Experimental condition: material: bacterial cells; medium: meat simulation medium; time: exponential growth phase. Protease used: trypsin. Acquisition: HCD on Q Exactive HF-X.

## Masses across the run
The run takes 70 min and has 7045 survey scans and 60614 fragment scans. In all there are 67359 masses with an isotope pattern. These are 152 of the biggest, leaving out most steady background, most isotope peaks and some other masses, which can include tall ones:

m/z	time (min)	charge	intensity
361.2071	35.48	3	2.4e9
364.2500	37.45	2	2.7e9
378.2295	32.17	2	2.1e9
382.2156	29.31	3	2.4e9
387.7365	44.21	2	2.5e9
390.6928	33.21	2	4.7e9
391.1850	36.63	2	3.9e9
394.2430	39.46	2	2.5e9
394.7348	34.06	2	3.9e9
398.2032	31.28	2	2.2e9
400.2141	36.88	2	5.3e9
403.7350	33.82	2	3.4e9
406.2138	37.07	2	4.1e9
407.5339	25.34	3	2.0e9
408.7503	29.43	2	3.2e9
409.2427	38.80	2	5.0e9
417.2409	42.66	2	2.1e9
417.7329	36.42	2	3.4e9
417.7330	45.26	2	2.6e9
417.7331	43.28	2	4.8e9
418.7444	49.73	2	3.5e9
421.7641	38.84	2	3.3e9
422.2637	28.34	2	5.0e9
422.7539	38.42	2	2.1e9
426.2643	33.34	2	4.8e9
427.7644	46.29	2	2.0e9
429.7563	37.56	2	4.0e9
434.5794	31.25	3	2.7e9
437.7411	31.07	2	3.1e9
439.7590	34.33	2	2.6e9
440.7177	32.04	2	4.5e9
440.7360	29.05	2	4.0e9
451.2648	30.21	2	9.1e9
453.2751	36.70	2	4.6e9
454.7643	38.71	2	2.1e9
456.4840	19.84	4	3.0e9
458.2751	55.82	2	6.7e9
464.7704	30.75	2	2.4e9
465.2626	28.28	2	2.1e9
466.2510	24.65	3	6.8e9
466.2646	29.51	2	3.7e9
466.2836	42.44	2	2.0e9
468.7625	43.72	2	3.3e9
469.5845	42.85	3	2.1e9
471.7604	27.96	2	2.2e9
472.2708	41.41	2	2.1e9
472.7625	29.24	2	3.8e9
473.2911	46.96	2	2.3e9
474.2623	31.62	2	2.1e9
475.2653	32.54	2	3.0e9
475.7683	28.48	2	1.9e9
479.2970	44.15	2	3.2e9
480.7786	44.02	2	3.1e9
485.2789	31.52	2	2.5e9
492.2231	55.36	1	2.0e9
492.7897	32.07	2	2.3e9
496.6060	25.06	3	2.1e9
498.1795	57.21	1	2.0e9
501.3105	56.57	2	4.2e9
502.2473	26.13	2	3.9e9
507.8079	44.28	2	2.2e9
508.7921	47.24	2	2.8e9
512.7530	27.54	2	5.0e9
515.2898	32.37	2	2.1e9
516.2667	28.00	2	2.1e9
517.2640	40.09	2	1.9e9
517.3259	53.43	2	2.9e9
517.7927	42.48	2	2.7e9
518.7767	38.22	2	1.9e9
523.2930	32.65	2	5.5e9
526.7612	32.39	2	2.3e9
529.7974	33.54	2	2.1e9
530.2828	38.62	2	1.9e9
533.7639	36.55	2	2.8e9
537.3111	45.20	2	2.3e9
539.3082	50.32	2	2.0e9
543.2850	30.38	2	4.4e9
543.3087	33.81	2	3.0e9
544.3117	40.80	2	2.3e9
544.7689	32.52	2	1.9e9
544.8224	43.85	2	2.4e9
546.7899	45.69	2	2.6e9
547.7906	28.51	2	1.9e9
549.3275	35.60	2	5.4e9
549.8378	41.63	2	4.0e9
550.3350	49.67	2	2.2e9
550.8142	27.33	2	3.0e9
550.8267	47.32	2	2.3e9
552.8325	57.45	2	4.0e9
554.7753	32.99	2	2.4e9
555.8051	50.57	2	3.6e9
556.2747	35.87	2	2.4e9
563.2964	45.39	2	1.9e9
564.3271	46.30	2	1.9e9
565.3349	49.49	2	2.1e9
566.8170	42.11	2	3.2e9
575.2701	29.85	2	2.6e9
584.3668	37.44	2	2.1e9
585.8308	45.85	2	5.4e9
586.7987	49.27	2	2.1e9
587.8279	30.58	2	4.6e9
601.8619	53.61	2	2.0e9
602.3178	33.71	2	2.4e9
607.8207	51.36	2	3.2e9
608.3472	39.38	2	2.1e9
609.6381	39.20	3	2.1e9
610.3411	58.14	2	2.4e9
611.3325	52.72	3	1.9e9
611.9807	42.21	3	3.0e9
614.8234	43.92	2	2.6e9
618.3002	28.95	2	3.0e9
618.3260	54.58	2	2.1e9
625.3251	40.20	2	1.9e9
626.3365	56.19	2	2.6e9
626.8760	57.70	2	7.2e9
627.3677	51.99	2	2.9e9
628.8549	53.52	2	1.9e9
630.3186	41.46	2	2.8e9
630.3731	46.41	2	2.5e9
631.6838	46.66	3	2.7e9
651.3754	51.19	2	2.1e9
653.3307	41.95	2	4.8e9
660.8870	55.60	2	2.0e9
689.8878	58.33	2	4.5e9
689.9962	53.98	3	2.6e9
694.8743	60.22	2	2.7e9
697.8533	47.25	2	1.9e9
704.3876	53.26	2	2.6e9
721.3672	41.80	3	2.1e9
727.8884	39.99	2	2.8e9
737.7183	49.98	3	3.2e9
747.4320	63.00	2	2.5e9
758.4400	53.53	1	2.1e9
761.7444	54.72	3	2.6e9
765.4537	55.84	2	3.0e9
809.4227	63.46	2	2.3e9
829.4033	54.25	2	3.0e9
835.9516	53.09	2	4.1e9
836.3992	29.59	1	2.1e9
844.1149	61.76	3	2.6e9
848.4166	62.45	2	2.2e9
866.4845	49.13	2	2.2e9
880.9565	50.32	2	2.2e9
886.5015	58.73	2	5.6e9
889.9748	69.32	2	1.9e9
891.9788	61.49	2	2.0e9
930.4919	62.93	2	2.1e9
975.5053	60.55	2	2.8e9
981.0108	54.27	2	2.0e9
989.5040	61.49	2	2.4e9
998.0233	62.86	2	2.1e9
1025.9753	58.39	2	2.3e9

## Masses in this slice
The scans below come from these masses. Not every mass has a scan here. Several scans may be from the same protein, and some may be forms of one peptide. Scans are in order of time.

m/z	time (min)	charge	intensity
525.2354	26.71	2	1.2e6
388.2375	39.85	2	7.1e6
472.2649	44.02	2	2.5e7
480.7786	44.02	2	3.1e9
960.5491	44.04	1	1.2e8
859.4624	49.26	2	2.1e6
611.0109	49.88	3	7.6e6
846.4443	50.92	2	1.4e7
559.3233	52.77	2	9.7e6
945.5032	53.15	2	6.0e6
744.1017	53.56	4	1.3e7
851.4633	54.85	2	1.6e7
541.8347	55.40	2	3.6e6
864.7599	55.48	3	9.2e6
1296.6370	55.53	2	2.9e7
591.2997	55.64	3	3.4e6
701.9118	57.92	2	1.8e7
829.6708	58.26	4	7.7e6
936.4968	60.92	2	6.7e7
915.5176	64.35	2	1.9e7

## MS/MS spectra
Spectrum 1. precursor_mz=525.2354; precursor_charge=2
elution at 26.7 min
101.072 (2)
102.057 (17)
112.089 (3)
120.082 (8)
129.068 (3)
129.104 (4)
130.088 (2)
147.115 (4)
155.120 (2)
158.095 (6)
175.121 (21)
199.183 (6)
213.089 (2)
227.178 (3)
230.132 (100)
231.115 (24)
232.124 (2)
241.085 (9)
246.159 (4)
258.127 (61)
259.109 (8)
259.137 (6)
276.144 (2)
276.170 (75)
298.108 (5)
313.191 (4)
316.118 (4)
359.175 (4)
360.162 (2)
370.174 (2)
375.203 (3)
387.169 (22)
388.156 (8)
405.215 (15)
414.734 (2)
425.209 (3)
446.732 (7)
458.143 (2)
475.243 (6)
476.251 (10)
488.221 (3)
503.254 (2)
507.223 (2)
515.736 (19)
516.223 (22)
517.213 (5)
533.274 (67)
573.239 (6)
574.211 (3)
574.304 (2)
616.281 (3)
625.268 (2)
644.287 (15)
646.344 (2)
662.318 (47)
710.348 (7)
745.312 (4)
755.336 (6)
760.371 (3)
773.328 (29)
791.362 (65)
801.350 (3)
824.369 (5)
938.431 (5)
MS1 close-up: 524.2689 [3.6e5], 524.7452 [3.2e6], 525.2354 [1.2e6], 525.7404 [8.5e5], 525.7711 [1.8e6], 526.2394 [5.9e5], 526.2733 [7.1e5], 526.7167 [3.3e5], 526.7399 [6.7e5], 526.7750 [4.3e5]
Explained peaks: y1 175.121, y2 276.170, y3 405.215, y4 476.251, y5 533.274, y6 662.318, y7 791.362, y8 938.431, b2 259.109, b3 388.156, y1-NH3 158.095, a2 231.115, a3 360.162, internal-GA 129.068, internal-EEG-H2O 298.108, internal-EEG 316.118, imm. Q 101.072, imm. E 102.057, imm. R-NH3 112.089, imm. F 120.082
First choice: [Gln->pyro-Glu]-QFEEGAETR
Chance of being right: 99%
Protein: Trigger factor (tig, A0ABM9UZM0)

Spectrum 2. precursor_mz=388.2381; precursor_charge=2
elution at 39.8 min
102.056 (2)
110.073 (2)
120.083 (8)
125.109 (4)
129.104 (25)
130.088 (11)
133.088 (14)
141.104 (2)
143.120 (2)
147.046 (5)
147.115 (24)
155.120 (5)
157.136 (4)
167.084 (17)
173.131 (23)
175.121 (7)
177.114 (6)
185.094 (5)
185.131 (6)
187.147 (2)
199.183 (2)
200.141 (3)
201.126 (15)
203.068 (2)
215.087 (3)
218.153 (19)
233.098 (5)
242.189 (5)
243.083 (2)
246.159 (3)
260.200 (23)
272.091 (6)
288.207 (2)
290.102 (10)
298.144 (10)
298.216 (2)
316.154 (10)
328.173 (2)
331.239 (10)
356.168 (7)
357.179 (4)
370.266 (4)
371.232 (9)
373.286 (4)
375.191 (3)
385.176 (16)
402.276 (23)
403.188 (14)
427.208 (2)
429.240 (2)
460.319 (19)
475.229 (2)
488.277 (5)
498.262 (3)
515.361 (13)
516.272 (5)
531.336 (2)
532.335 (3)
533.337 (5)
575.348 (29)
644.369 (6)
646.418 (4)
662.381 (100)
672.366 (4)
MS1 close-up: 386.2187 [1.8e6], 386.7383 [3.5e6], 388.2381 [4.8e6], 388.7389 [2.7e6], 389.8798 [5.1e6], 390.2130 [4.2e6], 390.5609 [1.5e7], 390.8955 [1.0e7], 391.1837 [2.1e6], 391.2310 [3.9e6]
Explained peaks: y1 147.115, y2 260.200, y3 373.286, y4 460.319, y5 575.348, y6 662.381, b2 201.126, b3 316.154, b4 403.188, b5 516.272, y1-H2O 129.104, y1-NH3 130.088, y2-H2O 242.189, y6-H2O 644.369, b3-H2O 298.144, b4-H2O 385.176, b5-H2O 498.262, a2 173.131, a4 375.191, a5 488.277, internal-SD 203.068, internal-SDS-H2O 272.091, internal-SDS 290.102, internal-DSLL 429.240
First choice: LSDSLLK
Chance of being right: 99%
Protein: Trigger factor (tig, A0ABM9UZM0)

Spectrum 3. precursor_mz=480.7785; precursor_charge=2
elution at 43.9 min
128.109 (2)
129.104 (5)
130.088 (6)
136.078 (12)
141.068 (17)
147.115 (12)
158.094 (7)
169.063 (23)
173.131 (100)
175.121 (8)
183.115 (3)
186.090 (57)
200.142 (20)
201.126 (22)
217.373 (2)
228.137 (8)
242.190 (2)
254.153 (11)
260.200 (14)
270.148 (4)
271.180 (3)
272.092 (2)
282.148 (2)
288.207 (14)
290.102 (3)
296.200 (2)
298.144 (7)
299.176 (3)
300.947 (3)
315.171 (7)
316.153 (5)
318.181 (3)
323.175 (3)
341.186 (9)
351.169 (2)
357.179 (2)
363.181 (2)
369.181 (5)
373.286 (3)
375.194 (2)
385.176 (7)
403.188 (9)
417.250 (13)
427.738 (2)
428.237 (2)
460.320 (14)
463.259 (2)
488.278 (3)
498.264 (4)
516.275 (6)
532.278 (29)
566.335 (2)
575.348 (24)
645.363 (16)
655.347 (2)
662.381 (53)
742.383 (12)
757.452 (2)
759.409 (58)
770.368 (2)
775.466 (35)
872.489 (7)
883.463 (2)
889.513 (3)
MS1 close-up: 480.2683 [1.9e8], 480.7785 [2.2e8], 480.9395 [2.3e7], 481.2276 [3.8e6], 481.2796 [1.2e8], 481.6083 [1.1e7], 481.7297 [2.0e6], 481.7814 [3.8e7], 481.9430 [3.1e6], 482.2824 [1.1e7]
Against scan 2, this peptide measures about 185.08 Da heavier. Recurring here: that scan's y1, y2, y3, y4, y5 and y6.
Explained peaks: y1 147.115, y2 260.200, y3 373.286, y4 460.320, y5 575.348, y6 662.381, y7 775.466, y8 889.513, b2 186.090, b3 299.176, y1-H2O 129.104, y1-NH3 130.088, y2-H2O 242.190, y7-H2O 757.452, y8-NH3 872.489, b2-NH3 169.063, b3-NH3 282.148, b4-NH3 369.181, a2 158.094, a3 271.180, internal-SDS-H2O 272.092, internal-SDS 290.102, internal-LSD-H2O 298.144, internal-NLS 315.171, internal-LSD 316.153, internal-LSDS 403.188
First choice: ANLSDSLLK
Chance of being right: 99%
Protein: Trigger factor (tig, A0ABM9UZM0)

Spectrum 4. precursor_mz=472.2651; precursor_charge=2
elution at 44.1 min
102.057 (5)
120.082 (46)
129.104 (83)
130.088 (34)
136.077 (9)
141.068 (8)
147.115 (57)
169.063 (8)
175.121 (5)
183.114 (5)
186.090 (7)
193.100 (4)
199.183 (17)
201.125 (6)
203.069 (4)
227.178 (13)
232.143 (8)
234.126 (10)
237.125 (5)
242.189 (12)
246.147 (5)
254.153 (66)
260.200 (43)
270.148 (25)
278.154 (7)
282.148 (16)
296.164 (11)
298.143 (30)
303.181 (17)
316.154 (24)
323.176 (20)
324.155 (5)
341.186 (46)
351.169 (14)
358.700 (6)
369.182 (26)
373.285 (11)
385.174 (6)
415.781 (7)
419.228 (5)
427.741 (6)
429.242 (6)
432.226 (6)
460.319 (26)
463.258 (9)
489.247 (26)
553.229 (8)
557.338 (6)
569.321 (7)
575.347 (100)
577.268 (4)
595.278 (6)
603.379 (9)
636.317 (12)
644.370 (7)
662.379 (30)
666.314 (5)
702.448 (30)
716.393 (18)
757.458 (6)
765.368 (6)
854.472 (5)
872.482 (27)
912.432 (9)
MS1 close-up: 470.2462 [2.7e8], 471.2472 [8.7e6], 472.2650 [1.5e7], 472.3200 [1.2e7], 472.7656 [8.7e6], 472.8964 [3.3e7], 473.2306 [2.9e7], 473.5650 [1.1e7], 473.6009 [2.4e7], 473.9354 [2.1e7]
Against scan 3, the neutral mass is about 17.03 Da lighter. Recurring here: that scan's y1, y2, y3, y4, y5 and y6. Shifted by that mass: that scan's b2 to 169.063, b3 to 282.148, y8 to 872.482.
Explained peaks: y1 147.115, y2 260.200, y3 373.285, y4 460.319, y5 575.347, y6 662.379, y8 872.482, b2 169.063, b3 282.148, b4 369.182, y1-H2O 129.104, y1-NH3 130.088, y2-H2O 242.189, y5-H2O 557.338, y6-H2O 644.370, y7-H2O 757.458, y8-H2O 854.472, y8-H2O++ 427.741, b4-H2O 351.169, b6-H2O 553.229, b7-H2O 666.314, a2 141.068, a3 254.153, a4 341.186, precursor-H2O++ 463.258, internal-LS-H2O 183.114, internal-LL-CO 199.183, internal-LS 201.125, internal-SD 203.069, internal-LL 227.178, internal-N[Ammonia-loss]LS 298.143, internal-LSD 316.154, internal-DSLL 429.242
First choice: AN[Ammonia-loss]LSDSLLK
Chance of being right: 70%
Protein: Trigger factor (tig, A0ABM9UZM0), if the peptide is right

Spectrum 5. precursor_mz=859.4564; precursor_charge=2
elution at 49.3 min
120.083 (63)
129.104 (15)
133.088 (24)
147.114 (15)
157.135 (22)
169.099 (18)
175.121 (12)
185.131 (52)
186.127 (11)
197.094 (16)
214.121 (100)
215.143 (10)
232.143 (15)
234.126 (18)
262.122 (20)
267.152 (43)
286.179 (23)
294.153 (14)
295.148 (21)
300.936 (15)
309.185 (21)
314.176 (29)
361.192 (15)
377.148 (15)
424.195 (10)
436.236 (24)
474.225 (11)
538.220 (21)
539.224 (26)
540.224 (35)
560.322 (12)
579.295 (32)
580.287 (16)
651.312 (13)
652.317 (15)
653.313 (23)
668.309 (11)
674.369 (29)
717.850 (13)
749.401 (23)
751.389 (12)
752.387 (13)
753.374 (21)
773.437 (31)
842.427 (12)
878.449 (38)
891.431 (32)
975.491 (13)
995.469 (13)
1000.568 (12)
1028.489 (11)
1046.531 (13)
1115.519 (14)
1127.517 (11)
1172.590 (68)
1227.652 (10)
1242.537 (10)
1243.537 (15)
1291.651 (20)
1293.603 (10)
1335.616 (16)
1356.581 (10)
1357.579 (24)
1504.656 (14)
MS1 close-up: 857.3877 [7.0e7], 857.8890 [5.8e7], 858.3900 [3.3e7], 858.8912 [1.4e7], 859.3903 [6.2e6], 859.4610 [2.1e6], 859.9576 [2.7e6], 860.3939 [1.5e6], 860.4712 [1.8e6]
Explained peaks: y1 175.121, y2 232.143, y5 560.322, y6 674.369, y7 773.437, y9 1000.568, y12 1291.651, b2 185.131, b3 314.176, a2 157.135, a3 286.179
First choice: ALELGSM[Oxidation]NIVNSQLGR
Chance of being right: 99%
Protein: Riboflavin biosynthesis protein (C122C_0307, A0ABP2B6M9)

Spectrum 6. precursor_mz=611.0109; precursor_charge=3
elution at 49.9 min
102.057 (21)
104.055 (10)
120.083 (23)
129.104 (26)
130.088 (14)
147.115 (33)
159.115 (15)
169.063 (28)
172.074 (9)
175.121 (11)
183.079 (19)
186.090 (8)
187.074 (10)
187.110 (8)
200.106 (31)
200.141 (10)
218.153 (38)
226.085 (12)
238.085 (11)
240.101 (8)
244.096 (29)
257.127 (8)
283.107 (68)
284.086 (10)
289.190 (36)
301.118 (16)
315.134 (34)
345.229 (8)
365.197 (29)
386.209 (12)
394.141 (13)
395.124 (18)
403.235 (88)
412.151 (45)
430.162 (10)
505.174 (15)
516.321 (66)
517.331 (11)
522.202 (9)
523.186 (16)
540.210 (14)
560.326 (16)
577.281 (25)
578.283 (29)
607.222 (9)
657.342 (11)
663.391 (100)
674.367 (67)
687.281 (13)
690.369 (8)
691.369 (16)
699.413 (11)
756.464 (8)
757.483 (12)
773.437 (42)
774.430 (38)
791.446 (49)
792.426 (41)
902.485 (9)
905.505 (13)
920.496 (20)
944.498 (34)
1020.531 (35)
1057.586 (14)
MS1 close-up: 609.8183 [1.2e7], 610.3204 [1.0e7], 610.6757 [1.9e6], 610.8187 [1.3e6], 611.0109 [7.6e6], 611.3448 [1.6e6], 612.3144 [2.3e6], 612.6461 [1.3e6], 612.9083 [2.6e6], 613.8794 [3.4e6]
Explained peaks: y1 175.121, y3 345.229, y5 560.326, y6 674.367, y7 773.437, b2 200.141, b7 699.413, b9 944.498, b10 1057.586, y6-NH3 657.342, imm. E 102.057, imm. M 104.055
First choice: KALELGSMNIVNSQLGR isolated at M+1
Chance of being right: 99%
Protein: Riboflavin biosynthesis protein (C122C_0307, A0ABP2B6M9)

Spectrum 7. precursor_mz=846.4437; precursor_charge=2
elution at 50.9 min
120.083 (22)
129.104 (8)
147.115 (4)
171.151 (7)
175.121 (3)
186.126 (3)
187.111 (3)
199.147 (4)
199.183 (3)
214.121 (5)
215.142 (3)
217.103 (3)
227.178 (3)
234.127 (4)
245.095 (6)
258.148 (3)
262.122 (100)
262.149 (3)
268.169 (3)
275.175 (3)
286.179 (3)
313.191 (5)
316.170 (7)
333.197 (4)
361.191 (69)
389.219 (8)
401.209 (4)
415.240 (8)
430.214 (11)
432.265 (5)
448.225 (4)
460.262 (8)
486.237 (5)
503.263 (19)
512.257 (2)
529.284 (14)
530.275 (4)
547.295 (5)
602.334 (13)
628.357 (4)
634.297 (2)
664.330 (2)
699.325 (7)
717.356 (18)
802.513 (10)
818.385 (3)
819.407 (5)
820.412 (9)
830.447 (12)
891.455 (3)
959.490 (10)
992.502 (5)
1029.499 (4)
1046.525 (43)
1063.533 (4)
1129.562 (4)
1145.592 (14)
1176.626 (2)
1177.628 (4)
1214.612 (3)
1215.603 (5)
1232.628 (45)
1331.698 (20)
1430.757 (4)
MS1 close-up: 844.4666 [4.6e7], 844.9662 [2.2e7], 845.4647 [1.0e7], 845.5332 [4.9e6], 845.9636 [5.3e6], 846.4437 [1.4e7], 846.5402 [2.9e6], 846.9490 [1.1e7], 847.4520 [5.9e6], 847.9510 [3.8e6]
Explained peaks: y1 147.115, y2 275.175, y3 389.219, y4 503.263, y5 602.334, y6 717.356, y7 830.447, y8 959.490, y9 1046.525, y10 1145.592, y11 1232.628, y12 1331.698, y13 1430.757, b2 262.122, b3 361.191, b4 460.262, b5 547.295, y1-H2O 129.104, y2-NH3 258.148, y4-NH3 486.237, y9-NH3 1029.499, y11-H2O 1214.612, y11-NH3 1215.603, b2-NH3 245.095, b5-H2O 529.284, b6-H2O 628.357, a2 234.127, a3 333.197, a4 432.265, internal-VV-CO 171.151, internal-NV-CO 186.126, internal-VS 187.111, internal-VV 199.147, internal-NV 214.121, internal-VVS-H2O 268.169, internal-VVS 286.179, internal-NVV 313.191, imm. F 120.083
First choice: FNVVSVSELDVNNQK
Chance of being right: 99%
Protein: Riboflavin biosynthesis protein (C122C_0307, A0ABP2B6M9)

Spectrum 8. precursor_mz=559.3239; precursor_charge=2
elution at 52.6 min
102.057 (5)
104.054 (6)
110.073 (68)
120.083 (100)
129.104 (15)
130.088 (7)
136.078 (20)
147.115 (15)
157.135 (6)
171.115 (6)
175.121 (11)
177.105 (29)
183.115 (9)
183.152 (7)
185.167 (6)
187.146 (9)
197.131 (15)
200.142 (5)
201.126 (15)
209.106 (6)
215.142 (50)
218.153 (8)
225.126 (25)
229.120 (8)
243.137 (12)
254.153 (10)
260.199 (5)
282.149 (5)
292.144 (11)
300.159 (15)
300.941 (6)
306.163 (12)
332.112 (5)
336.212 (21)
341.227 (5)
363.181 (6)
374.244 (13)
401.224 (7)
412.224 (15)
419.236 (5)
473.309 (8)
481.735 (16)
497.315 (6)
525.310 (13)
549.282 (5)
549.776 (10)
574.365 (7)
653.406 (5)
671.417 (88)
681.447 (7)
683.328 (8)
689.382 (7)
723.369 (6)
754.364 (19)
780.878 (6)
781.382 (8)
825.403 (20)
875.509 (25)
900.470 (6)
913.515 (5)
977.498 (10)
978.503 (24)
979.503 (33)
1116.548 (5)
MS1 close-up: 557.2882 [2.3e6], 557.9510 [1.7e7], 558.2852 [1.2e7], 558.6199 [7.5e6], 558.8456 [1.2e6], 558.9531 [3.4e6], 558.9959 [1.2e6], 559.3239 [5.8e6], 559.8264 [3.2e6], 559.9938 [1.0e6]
Explained peaks: y1 147.115, y2 260.199, y3 374.244, y4 473.309, y5 574.365, y6 671.417, y6++ 336.212, y8 875.509, b2 243.137, b3 300.159, y1-H2O 129.104, y1-NH3 130.088, y6-H2O 653.406, b2-H2O 225.126, b3-H2O 282.149, a1 102.057, a2 215.142, internal-LG 171.115, internal-TV-H2O 183.115, internal-TV 201.126, internal-PTVN 412.224, internal-PTVNI 525.310, imm. F 120.083
First choice: ELGFPTVNIK
Chance of being right: 99%
Protein: Riboflavin biosynthesis protein (C122C_0307, A0ABP2B6M9)

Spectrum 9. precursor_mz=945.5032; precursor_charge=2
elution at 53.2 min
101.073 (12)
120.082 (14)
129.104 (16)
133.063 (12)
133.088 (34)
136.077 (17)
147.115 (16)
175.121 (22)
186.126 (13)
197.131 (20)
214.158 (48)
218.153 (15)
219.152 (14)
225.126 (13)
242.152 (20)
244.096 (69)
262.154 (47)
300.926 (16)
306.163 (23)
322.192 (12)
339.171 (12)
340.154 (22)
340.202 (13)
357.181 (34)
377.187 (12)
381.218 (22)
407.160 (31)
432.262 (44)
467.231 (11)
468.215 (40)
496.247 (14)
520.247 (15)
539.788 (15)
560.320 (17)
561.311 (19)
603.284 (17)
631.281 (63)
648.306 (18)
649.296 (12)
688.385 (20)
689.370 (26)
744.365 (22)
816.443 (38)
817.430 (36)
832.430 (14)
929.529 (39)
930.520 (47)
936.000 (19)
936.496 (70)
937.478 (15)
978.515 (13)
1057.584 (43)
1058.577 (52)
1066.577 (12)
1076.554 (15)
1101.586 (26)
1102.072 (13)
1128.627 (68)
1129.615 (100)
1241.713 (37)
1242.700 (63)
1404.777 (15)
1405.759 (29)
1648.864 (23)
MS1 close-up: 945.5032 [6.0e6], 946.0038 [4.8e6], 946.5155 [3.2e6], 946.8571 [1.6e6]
Explained peaks: y1 175.121, y2 262.154, y4 432.262, y5 560.320, y6 688.385, y7 816.443, y8 929.529, y9 1058.577, y10 1129.615, y11 1242.700, y12 1405.759, y14 1648.864, b2 242.152, b3 357.181, b5 648.306, b7 832.430, b2-NH3 225.126, b3-H2O 339.171, b3-NH3 340.154, b4-H2O 467.231, b4-NH3 468.215, b5-NH3 631.281, b6-NH3 744.365, a1 101.073, a2 214.158, precursor-H2O++ 936.496, internal-DQ 244.096, internal-DQY 407.160, internal-IDQY 520.247, imm. Y 136.077
First choice: QIDQYLAQ[Deamidated]LQQQGISR
Chance of being right: 50%
Other possibilities: QIDQYLAQLQ[Deamidated]QQGISR 15%; QIDQYLAQLQQQGISR isolated at M+1 10%; QIDQYLAQLQQ[Deamidated]QGISR 10%
Protein: Trigger factor (tig, A0ABM9UZM0)

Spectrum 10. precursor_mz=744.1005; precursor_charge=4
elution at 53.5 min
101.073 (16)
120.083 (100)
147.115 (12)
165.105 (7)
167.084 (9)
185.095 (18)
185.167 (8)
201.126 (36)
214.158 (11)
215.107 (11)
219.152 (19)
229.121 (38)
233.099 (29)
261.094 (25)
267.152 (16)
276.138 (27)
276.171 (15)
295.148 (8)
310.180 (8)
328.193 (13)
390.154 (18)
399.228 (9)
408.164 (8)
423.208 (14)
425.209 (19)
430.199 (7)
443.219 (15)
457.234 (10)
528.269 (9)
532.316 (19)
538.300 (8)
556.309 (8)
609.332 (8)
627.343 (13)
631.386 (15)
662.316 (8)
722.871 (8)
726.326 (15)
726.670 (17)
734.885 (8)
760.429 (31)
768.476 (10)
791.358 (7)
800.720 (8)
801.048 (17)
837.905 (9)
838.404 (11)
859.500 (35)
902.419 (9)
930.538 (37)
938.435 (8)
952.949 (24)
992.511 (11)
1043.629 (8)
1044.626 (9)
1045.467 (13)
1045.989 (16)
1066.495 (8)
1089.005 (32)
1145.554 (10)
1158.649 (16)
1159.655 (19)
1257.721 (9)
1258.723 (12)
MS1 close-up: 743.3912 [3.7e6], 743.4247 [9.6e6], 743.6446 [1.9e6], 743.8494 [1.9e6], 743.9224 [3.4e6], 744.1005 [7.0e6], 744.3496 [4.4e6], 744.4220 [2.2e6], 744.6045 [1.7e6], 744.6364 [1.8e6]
Explained peaks: y2 276.171, y6 662.316, y7 791.358, y8 938.435, y9 1066.495, y12++ 722.871, y14++ 837.905, y15++ 902.419, y16++ 952.949, y19++ 1089.005, y20++ 1145.554, b2 261.094, b3 408.164, b3-H2O 390.154, a2 233.099, internal-FFQ 423.208, imm. Q 101.073, imm. F 120.083, y14++ M+1 838.404
First choice: EMFFQISGQTEDDLHKQFEEGAETR isolated at M+1
Chance of being right: 98%
Protein: Trigger factor (tig, A0ABM9UZM0)

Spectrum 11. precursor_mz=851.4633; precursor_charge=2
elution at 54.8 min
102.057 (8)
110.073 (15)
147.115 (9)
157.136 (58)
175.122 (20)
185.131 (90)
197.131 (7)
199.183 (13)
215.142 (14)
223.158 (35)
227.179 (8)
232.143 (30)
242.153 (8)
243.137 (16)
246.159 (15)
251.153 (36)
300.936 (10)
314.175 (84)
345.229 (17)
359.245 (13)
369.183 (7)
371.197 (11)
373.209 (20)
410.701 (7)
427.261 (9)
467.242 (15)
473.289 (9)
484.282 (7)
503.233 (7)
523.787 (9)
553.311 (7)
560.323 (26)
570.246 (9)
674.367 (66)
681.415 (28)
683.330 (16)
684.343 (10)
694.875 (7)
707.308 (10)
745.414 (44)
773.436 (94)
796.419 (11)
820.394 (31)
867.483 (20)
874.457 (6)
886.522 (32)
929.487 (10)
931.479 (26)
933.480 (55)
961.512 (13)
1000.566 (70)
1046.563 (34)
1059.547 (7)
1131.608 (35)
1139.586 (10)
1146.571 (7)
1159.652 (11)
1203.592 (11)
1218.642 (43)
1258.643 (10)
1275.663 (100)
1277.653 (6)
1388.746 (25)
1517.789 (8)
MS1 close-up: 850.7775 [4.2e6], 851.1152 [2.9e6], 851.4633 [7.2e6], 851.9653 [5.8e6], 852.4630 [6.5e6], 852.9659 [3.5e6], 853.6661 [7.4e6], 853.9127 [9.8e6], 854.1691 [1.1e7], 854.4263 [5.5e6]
Compared with scan 5, the neutral mass is about 15.99 Da lighter. The peaks in common include scan 5's b2, b3, y1, y2, y5, y6, y7 and y9. Moved by the same mass: scan 5's y12 to 1275.663.
Explained peaks: y1 175.122, y2 232.143, y3 345.229, y4 473.289, y5 560.323, y6 674.367, y7 773.436, y8 886.522, y9 1000.566, y10 1131.608, y11 1218.642, y12 1275.663, y13 1388.746, y13++ 694.875, y14 1517.789, b2 185.131, b3 314.175, b4 427.261, b5 484.282, b9 929.487, y12-NH3 1258.643, b7-H2O 684.343, a2 157.136, internal-LE-CO 215.142, internal-QL 242.153, internal-LE 243.137, imm. E 102.057
First choice: ALELGSMNIVNSQLGR
Chance of being right: 99%
Protein: Riboflavin biosynthesis protein (C122C_0307, A0ABP2B6M9)
Likely also present: HIPDDELLILSTGSQGEPM[Oxidation]AALAR (3+), giving y2 246.159, b2 251.153, y3 359.245, b6 707.308, y7 745.414, b7 820.394, y8 874.457, y9 931.479, b8 933.480, b9 1046.563, y11 1146.571, b10 1159.652, y12 1203.592

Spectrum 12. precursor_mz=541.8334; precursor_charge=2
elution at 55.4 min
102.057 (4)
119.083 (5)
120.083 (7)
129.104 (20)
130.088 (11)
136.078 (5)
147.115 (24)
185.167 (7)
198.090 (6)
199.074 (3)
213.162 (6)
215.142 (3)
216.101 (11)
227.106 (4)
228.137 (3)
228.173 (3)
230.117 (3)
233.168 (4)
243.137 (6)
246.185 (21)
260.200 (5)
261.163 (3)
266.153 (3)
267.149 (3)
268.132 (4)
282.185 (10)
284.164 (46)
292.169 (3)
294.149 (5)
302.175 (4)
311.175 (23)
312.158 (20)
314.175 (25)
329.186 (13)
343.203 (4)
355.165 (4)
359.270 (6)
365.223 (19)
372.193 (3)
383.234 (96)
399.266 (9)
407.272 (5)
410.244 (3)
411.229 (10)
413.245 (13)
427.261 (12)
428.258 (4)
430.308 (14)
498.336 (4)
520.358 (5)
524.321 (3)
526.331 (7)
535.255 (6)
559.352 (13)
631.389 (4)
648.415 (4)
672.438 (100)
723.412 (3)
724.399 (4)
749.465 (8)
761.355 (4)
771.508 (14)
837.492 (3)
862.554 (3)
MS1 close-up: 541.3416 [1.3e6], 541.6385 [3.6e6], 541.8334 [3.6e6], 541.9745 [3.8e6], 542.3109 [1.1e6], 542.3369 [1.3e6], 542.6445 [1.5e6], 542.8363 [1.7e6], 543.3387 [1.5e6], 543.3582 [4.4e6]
Explained peaks: no ion series assigned
First choice: no confident match

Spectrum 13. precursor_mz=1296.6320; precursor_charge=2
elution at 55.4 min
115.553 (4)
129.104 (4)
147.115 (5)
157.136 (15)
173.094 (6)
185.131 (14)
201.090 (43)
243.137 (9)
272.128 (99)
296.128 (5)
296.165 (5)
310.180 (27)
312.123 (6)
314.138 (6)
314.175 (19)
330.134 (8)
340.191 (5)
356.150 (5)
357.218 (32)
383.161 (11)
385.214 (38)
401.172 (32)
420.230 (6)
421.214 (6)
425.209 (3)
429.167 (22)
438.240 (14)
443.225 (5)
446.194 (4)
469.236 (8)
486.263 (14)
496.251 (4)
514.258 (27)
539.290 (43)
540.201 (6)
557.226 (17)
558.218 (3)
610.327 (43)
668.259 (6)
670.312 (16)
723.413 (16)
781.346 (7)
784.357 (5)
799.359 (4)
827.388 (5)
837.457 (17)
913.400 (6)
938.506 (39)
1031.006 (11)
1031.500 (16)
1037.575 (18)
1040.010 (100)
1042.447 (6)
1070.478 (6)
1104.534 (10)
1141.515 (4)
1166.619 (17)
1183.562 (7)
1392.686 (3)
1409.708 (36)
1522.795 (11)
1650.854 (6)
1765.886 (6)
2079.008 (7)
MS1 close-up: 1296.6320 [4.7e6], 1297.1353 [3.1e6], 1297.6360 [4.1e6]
Explained peaks: y1 147.115, y2 310.180, y3 438.240, y4 539.290, y5 610.327, y6 723.413, y7 837.457, y8 938.506, y9 1037.575, y10 1166.619, y12 1409.708, y13 1522.795, y14 1650.854, y15 1765.886, y18 2079.008, y18++ 1040.010, y19++ 1104.534, b2 201.090, b3 272.128, b4 385.214, b5 514.258, b8 827.388, b10 1070.478, b11 1183.562, y1-H2O 129.104, y3-H2O 420.230, y3-NH3 421.214, y12-NH3 1392.686, y18-H2O++ 1031.006, y18-NH3++ 1031.500, b5-H2O 496.251, a2 173.094, a4 357.218, a5 486.263, internal-AI-CO 157.136, internal-AI 185.131, internal-IE 243.137, internal-EPS-H2O 296.128, internal-EAI-H2O 296.165, internal-EPS 314.138, internal-EAI 314.175, internal-IEP 340.191, internal-PSED 429.167, internal-PSEDQ 557.226, internal-PSEDQI 670.312
First choice: AEAIEPSEDQINEEVTNLATQYK
Chance of being right: 99%
Protein: Trigger factor (tig, A0ABM9UZM0)

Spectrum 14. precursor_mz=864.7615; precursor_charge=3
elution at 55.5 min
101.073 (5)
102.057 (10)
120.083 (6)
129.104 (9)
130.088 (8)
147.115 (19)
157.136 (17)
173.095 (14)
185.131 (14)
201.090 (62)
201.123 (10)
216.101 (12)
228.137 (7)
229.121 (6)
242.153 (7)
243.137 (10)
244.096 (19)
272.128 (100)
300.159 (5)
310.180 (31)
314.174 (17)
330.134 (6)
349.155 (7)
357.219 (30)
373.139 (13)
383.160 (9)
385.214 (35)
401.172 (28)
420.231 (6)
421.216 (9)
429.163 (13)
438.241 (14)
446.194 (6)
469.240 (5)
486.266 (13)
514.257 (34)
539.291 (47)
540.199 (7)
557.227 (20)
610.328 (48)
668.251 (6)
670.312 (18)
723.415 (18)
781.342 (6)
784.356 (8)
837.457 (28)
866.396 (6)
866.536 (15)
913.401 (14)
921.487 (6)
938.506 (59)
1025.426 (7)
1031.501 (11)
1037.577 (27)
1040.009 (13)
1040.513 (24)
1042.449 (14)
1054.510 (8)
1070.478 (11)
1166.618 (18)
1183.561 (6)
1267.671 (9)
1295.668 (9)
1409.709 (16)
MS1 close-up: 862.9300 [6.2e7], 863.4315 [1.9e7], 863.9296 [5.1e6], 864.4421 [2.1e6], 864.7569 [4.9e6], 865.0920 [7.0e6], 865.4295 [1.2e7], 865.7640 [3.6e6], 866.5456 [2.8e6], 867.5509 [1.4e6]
The same neutral mass as scan 13, at another charge and at about the same time. Shared peaks include scan 13's y5, y6, y7, y8, y9, y10, y12 and y18++.
Explained peaks: y1 147.115, y2 310.180, y3 438.241, y4 539.291, y5 610.328, y6 723.415, y7 837.457, y8 938.506, y9 1037.577, y10 1166.618, y11 1295.668, y12 1409.709, y18++ 1040.009, b2 201.090, b3 272.128, b4 385.214, b5 514.257, b10 1070.478, b11 1183.561, y1-H2O 129.104, y1-NH3 130.088, y3-H2O 420.231, y3-NH3 421.216, y8-NH3 921.487, y18-NH3++ 1031.501, a2 173.095, a4 357.219, a5 486.266, internal-AI-CO 157.136, internal-AI 185.131, internal-TN 216.101, internal-IN 228.137, internal-EV 229.121, internal-QI 242.153, internal-IE 243.137, internal-DQ 244.096, internal-EAI 314.174, internal-EDQ 373.139, internal-PSEDQ 557.227, internal-PSEDQI 670.312, imm. Q 101.073, imm. E 102.057, y18++ M+1 1040.513
First choice: AEAIEPSEDQINEEVTNLATQYK
Chance of being right: 99%
Protein: Trigger factor (tig, A0ABM9UZM0)

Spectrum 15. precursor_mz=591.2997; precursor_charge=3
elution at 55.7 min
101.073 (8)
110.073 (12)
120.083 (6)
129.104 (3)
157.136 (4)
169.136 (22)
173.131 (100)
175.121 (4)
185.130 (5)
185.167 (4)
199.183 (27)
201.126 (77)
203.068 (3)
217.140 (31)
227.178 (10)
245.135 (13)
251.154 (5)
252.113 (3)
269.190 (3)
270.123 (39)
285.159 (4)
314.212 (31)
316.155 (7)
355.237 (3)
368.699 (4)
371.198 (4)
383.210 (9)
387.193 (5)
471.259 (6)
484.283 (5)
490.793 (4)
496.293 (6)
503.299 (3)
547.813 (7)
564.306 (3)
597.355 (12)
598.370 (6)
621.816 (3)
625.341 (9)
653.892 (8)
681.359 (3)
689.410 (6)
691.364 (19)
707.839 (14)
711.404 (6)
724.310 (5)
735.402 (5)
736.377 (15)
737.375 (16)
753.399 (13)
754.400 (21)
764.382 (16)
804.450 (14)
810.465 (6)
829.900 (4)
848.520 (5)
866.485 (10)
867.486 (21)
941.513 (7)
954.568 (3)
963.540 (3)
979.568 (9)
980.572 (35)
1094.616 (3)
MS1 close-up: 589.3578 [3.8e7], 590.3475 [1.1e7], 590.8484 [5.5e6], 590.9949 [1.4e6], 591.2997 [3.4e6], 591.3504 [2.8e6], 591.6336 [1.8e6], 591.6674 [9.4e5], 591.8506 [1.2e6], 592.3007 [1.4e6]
Explained peaks: y1 175.121, y5 503.299, y7 691.364, y8 804.450, y9 941.513, y9++ 471.259, y10++ 564.306, y11++ 621.816, y13++ 707.839, y14++ 764.382, y15++ 829.900, b2 245.135, a2 217.140, imm. H 110.073
First choice: IMIGDDWHLGMASIGR
Chance of being right: 99%
Protein: Riboflavin biosynthesis protein (C122C_0307, A0ABP2B6M9)

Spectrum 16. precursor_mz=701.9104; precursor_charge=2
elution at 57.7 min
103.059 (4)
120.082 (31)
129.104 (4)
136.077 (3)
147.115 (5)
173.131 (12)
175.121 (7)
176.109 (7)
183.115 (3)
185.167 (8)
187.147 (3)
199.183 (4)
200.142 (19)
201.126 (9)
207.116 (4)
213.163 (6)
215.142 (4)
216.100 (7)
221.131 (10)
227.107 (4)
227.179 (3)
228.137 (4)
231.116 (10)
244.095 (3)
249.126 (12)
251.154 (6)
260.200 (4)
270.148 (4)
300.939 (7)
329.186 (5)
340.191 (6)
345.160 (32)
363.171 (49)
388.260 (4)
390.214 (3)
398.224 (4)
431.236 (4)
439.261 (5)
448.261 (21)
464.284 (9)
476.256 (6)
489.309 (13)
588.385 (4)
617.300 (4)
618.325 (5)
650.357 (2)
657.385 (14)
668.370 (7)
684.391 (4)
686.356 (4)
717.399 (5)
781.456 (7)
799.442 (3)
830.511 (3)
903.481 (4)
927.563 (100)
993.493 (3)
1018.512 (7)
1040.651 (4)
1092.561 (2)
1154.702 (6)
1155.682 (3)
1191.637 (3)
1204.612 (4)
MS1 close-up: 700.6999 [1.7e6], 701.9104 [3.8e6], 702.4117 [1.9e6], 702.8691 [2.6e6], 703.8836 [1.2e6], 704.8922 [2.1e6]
Explained peaks: y1 147.115, y2 260.200, y3 388.260, y4 489.309, y7 830.511, y8 927.563, y8++ 464.284, y9 1040.651, y10 1154.702, b2 249.126, b3 363.171, b4 476.256, y1-H2O 129.104, b2-H2O 231.116, b3-H2O 345.160, a2 221.131, a4 448.261, internal-LV-CO 185.167, internal-NI-CO 200.142, internal-LV 213.163, internal-TN 216.100, internal-PE 227.107, internal-NI 228.137, internal-TNI 329.186, internal-IPE 340.191, internal-PELV 439.261, internal-PELVTQ 668.370, imm. F 120.082
First choice: FTNIPELVTQLK
Chance of being right: 99%
Protein: Riboflavin biosynthesis protein (C122C_0307, A0ABP2B6M9)
Likely also present: SLSVDWVLDASGR (2+), giving y1 175.121, b2 201.126, y4 390.214, y6 618.325, y7 717.399, y8 903.481, y9 1018.512, y11 1204.612

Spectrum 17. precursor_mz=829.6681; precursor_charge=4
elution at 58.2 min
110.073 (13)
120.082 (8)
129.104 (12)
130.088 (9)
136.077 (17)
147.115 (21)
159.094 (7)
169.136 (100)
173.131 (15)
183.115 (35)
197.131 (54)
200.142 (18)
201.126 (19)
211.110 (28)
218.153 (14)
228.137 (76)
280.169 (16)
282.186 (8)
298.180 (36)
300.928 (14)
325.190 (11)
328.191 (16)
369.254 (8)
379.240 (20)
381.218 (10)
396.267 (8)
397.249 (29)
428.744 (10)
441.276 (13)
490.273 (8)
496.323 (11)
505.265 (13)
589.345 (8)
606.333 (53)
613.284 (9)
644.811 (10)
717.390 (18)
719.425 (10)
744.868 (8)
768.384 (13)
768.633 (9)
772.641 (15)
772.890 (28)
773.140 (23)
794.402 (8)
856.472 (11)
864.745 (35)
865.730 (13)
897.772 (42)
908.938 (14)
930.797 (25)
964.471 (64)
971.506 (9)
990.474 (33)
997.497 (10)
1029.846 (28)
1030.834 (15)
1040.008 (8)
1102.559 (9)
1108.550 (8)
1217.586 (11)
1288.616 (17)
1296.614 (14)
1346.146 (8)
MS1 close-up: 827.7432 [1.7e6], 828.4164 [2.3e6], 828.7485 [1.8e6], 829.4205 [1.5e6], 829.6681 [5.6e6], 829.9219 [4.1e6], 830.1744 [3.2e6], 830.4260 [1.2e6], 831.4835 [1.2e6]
Explained peaks: y1 147.115, y2 218.153, y3 381.218, y5 606.333, y7 856.472, y7++ 428.744, y8 971.506, y10 1217.586, y11 1288.616, y11++ 644.811, y13++ 744.868, y14++ 794.402, y17++ 908.938, y18++ 990.474, y19++ 1040.008, y24++ 1296.614, y24+++ 864.745, y25++ 1346.146, y25+++ 897.772, y26+++ 930.797, y27+++ 964.471, y28+++ 997.497, y29+++ 1029.846, y29++++ 772.641, b2 228.137, b3 325.190, y1-H2O 129.104, y1-NH3 130.088, y2-NH3 201.126, b2-NH3 211.110, a2 200.142, internal-PV-CO 169.136, internal-PV 197.131, internal-PVT-H2O 280.169, internal-PVT 298.180, internal-PVTV 397.249, imm. H 110.073, imm. F 120.082, imm. Y 136.077, y29++++ M+1 772.890, y29++++ M+2 773.140
First choice: LNPVTVVGGFDHVYGGDVSIADMDHLPQYAK isolated at M+1
Chance of being right: 99%
Protein: Riboflavin biosynthesis protein (C122C_0307, A0ABP2B6M9)

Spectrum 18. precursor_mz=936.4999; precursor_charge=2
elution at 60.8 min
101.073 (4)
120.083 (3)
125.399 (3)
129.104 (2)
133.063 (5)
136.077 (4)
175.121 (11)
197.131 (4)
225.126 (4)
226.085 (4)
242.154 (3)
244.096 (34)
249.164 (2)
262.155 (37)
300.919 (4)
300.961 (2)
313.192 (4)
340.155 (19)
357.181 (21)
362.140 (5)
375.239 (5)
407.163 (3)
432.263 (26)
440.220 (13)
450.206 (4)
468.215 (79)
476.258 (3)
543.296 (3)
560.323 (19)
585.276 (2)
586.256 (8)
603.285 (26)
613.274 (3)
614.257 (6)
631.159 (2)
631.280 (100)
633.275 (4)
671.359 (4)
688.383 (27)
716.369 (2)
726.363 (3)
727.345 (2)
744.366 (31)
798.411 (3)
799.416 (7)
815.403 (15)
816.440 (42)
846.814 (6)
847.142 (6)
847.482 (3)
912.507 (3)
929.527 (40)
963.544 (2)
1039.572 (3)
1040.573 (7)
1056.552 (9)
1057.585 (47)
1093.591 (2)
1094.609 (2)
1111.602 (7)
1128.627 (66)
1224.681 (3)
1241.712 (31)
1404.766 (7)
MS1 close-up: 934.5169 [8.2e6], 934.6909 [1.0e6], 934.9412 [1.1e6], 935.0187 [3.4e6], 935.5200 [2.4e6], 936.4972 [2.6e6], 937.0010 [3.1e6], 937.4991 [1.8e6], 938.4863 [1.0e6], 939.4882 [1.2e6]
Explained peaks: y1 175.121, y2 262.155, y3 375.239, y4 432.263, y5 560.323, y6 688.383, y7 816.440, y8 929.527, y9 1057.585, y10 1128.627, y11 1241.712, y12 1404.766, b2 225.126, b3 340.155, b4 468.215, b5 631.280, b6 744.366, b7 815.403, b9 1056.552, y5-NH3 543.296, y6-NH3 671.359, y7-NH3 799.416, y8-NH3 912.507, y9-H2O 1039.572, y10-NH3 1111.602, y11-NH3 1224.681, b4-H2O 450.206, b5-H2O 613.274, b5-NH3 614.257, b6-NH3 727.345, a2 197.131, a4 440.220, a5 603.285, a6 716.369, internal-QL 242.154, internal-DQ 244.096, internal-LAQ 313.192, internal-IDQ 357.181, internal-DQY 407.163, internal-QYLA 476.258, imm. Q 101.073, imm. Y 136.077
First choice: [Gln->pyro-Glu]-QIDQYLAQLQQQGISR
Chance of being right: 99%
Protein: Trigger factor (tig, A0ABM9UZM0)

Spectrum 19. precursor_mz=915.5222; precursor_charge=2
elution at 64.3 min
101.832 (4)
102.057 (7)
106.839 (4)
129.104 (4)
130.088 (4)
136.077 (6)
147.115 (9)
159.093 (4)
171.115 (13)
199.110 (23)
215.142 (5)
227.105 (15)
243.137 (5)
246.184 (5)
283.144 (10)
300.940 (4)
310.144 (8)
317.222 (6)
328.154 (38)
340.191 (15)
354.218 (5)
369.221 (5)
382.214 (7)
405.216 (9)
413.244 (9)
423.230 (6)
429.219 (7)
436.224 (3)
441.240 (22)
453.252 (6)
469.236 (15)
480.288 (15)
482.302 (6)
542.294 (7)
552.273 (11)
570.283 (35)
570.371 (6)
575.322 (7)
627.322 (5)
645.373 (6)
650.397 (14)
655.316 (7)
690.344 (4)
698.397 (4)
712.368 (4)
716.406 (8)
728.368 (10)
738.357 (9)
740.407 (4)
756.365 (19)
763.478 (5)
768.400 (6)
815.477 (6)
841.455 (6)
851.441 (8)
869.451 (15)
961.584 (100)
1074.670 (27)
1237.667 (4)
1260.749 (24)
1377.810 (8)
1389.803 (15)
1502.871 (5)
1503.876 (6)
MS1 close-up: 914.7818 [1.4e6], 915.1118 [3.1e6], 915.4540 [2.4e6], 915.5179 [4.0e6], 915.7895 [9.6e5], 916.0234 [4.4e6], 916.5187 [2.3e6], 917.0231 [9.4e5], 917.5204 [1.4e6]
Explained peaks: y1 147.115, y2 246.184, y3 317.222, y4 480.288, y6 650.397, y7 763.478, y9 961.584, y10 1074.670, y11 1260.749, y12 1389.803, y13 1502.871, b2 199.110, b3 328.154, b4 441.240, b5 570.283, b6 756.365, b7 869.451, b11 1237.667, y1-H2O 129.104, y1-NH3 130.088, b3-H2O 310.144, b4-H2O 423.230, b5-H2O 552.273, b6-H2O 738.357, b7-H2O 851.441, a2 171.115, a4 413.244, a6 728.368, a7 841.455, internal-TI 215.142, internal-PE 227.105, internal-EL 243.137, internal-PEL 340.191, internal-PTIG 369.221, internal-GIYA 405.216, internal-LEW 429.219, internal-PELE 469.236, internal-PTIGI 482.302, internal-PTIGIY 645.373, internal-PELEW 655.316, internal-PELEWL 768.400, imm. E 102.057, imm. Y 136.077, imm. W 159.093, y13 M+1 1503.876
First choice: TPELEWLPTIGIYAVK
Chance of being right: 99%
Protein: Riboflavin biosynthesis protein (C122C_0307, A0ABP2B6M9)

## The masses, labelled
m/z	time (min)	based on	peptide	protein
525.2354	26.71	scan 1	[Gln->pyro-Glu]-QFEEGAETR	tig
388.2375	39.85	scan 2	LSDSLLK	tig
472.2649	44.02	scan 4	AN[Ammonia-loss]LSDSLLK (uncertain)	tig, if the peptide is right
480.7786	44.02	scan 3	ANLSDSLLK	tig
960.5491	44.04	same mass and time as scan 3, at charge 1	ANLSDSLLK	tig
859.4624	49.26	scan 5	ALELGSM[Oxidation]NIVNSQLGR	Riboflavin biosynthesis protein (A0ABP2B6M9)
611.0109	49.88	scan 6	KALELGSMNIVNSQLGR isolated at M+1	Riboflavin biosynthesis protein (A0ABP2B6M9)
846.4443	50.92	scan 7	FNVVSVSELDVNNQK	Riboflavin biosynthesis protein (A0ABP2B6M9)
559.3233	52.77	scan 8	ELGFPTVNIK	Riboflavin biosynthesis protein (A0ABP2B6M9)
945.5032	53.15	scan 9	QIDQYLAQ[Deamidated]LQQQGISR (modification uncertain)	tig
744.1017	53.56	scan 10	EMFFQISGQTEDDLHKQFEEGAETR isolated at M+1	tig
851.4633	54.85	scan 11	ALELGSMNIVNSQLGR	Riboflavin biosynthesis protein (A0ABP2B6M9)
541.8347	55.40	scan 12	unknown	-
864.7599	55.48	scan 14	AEAIEPSEDQINEEVTNLATQYK	tig
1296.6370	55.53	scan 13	AEAIEPSEDQINEEVTNLATQYK	tig
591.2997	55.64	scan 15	IMIGDDWHLGMASIGR	Riboflavin biosynthesis protein (A0ABP2B6M9)
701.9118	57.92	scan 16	FTNIPELVTQLK	Riboflavin biosynthesis protein (A0ABP2B6M9)
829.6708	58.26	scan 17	LNPVTVVGGFDHVYGGDVSIADMDHLPQYAK isolated at M+1	Riboflavin biosynthesis protein (A0ABP2B6M9)
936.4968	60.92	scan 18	[Gln->pyro-Glu]-QIDQYLAQLQQQGISR	tig
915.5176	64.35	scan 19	TPELEWLPTIGIYAVK	Riboflavin biosynthesis protein (A0ABP2B6M9)

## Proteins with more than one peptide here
- Scans 1, 2, 3, 9, 10, 13, 14 and 18: 6 peptides of Trigger factor (tig, A0ABM9UZM0). These scans cover residues 321-361, 374-396 and 404-412 of its 431 residues. Scan 4 may belong here too.
- Scans 5, 6, 7, 8, 11, 15, 16, 17 and 19: 8 peptides of Riboflavin biosynthesis protein (C122C_0307, A0ABP2B6M9). These scans cover residues 120-150, 153-167, 175-191, 208-249 and 291-302 of its 316 residues.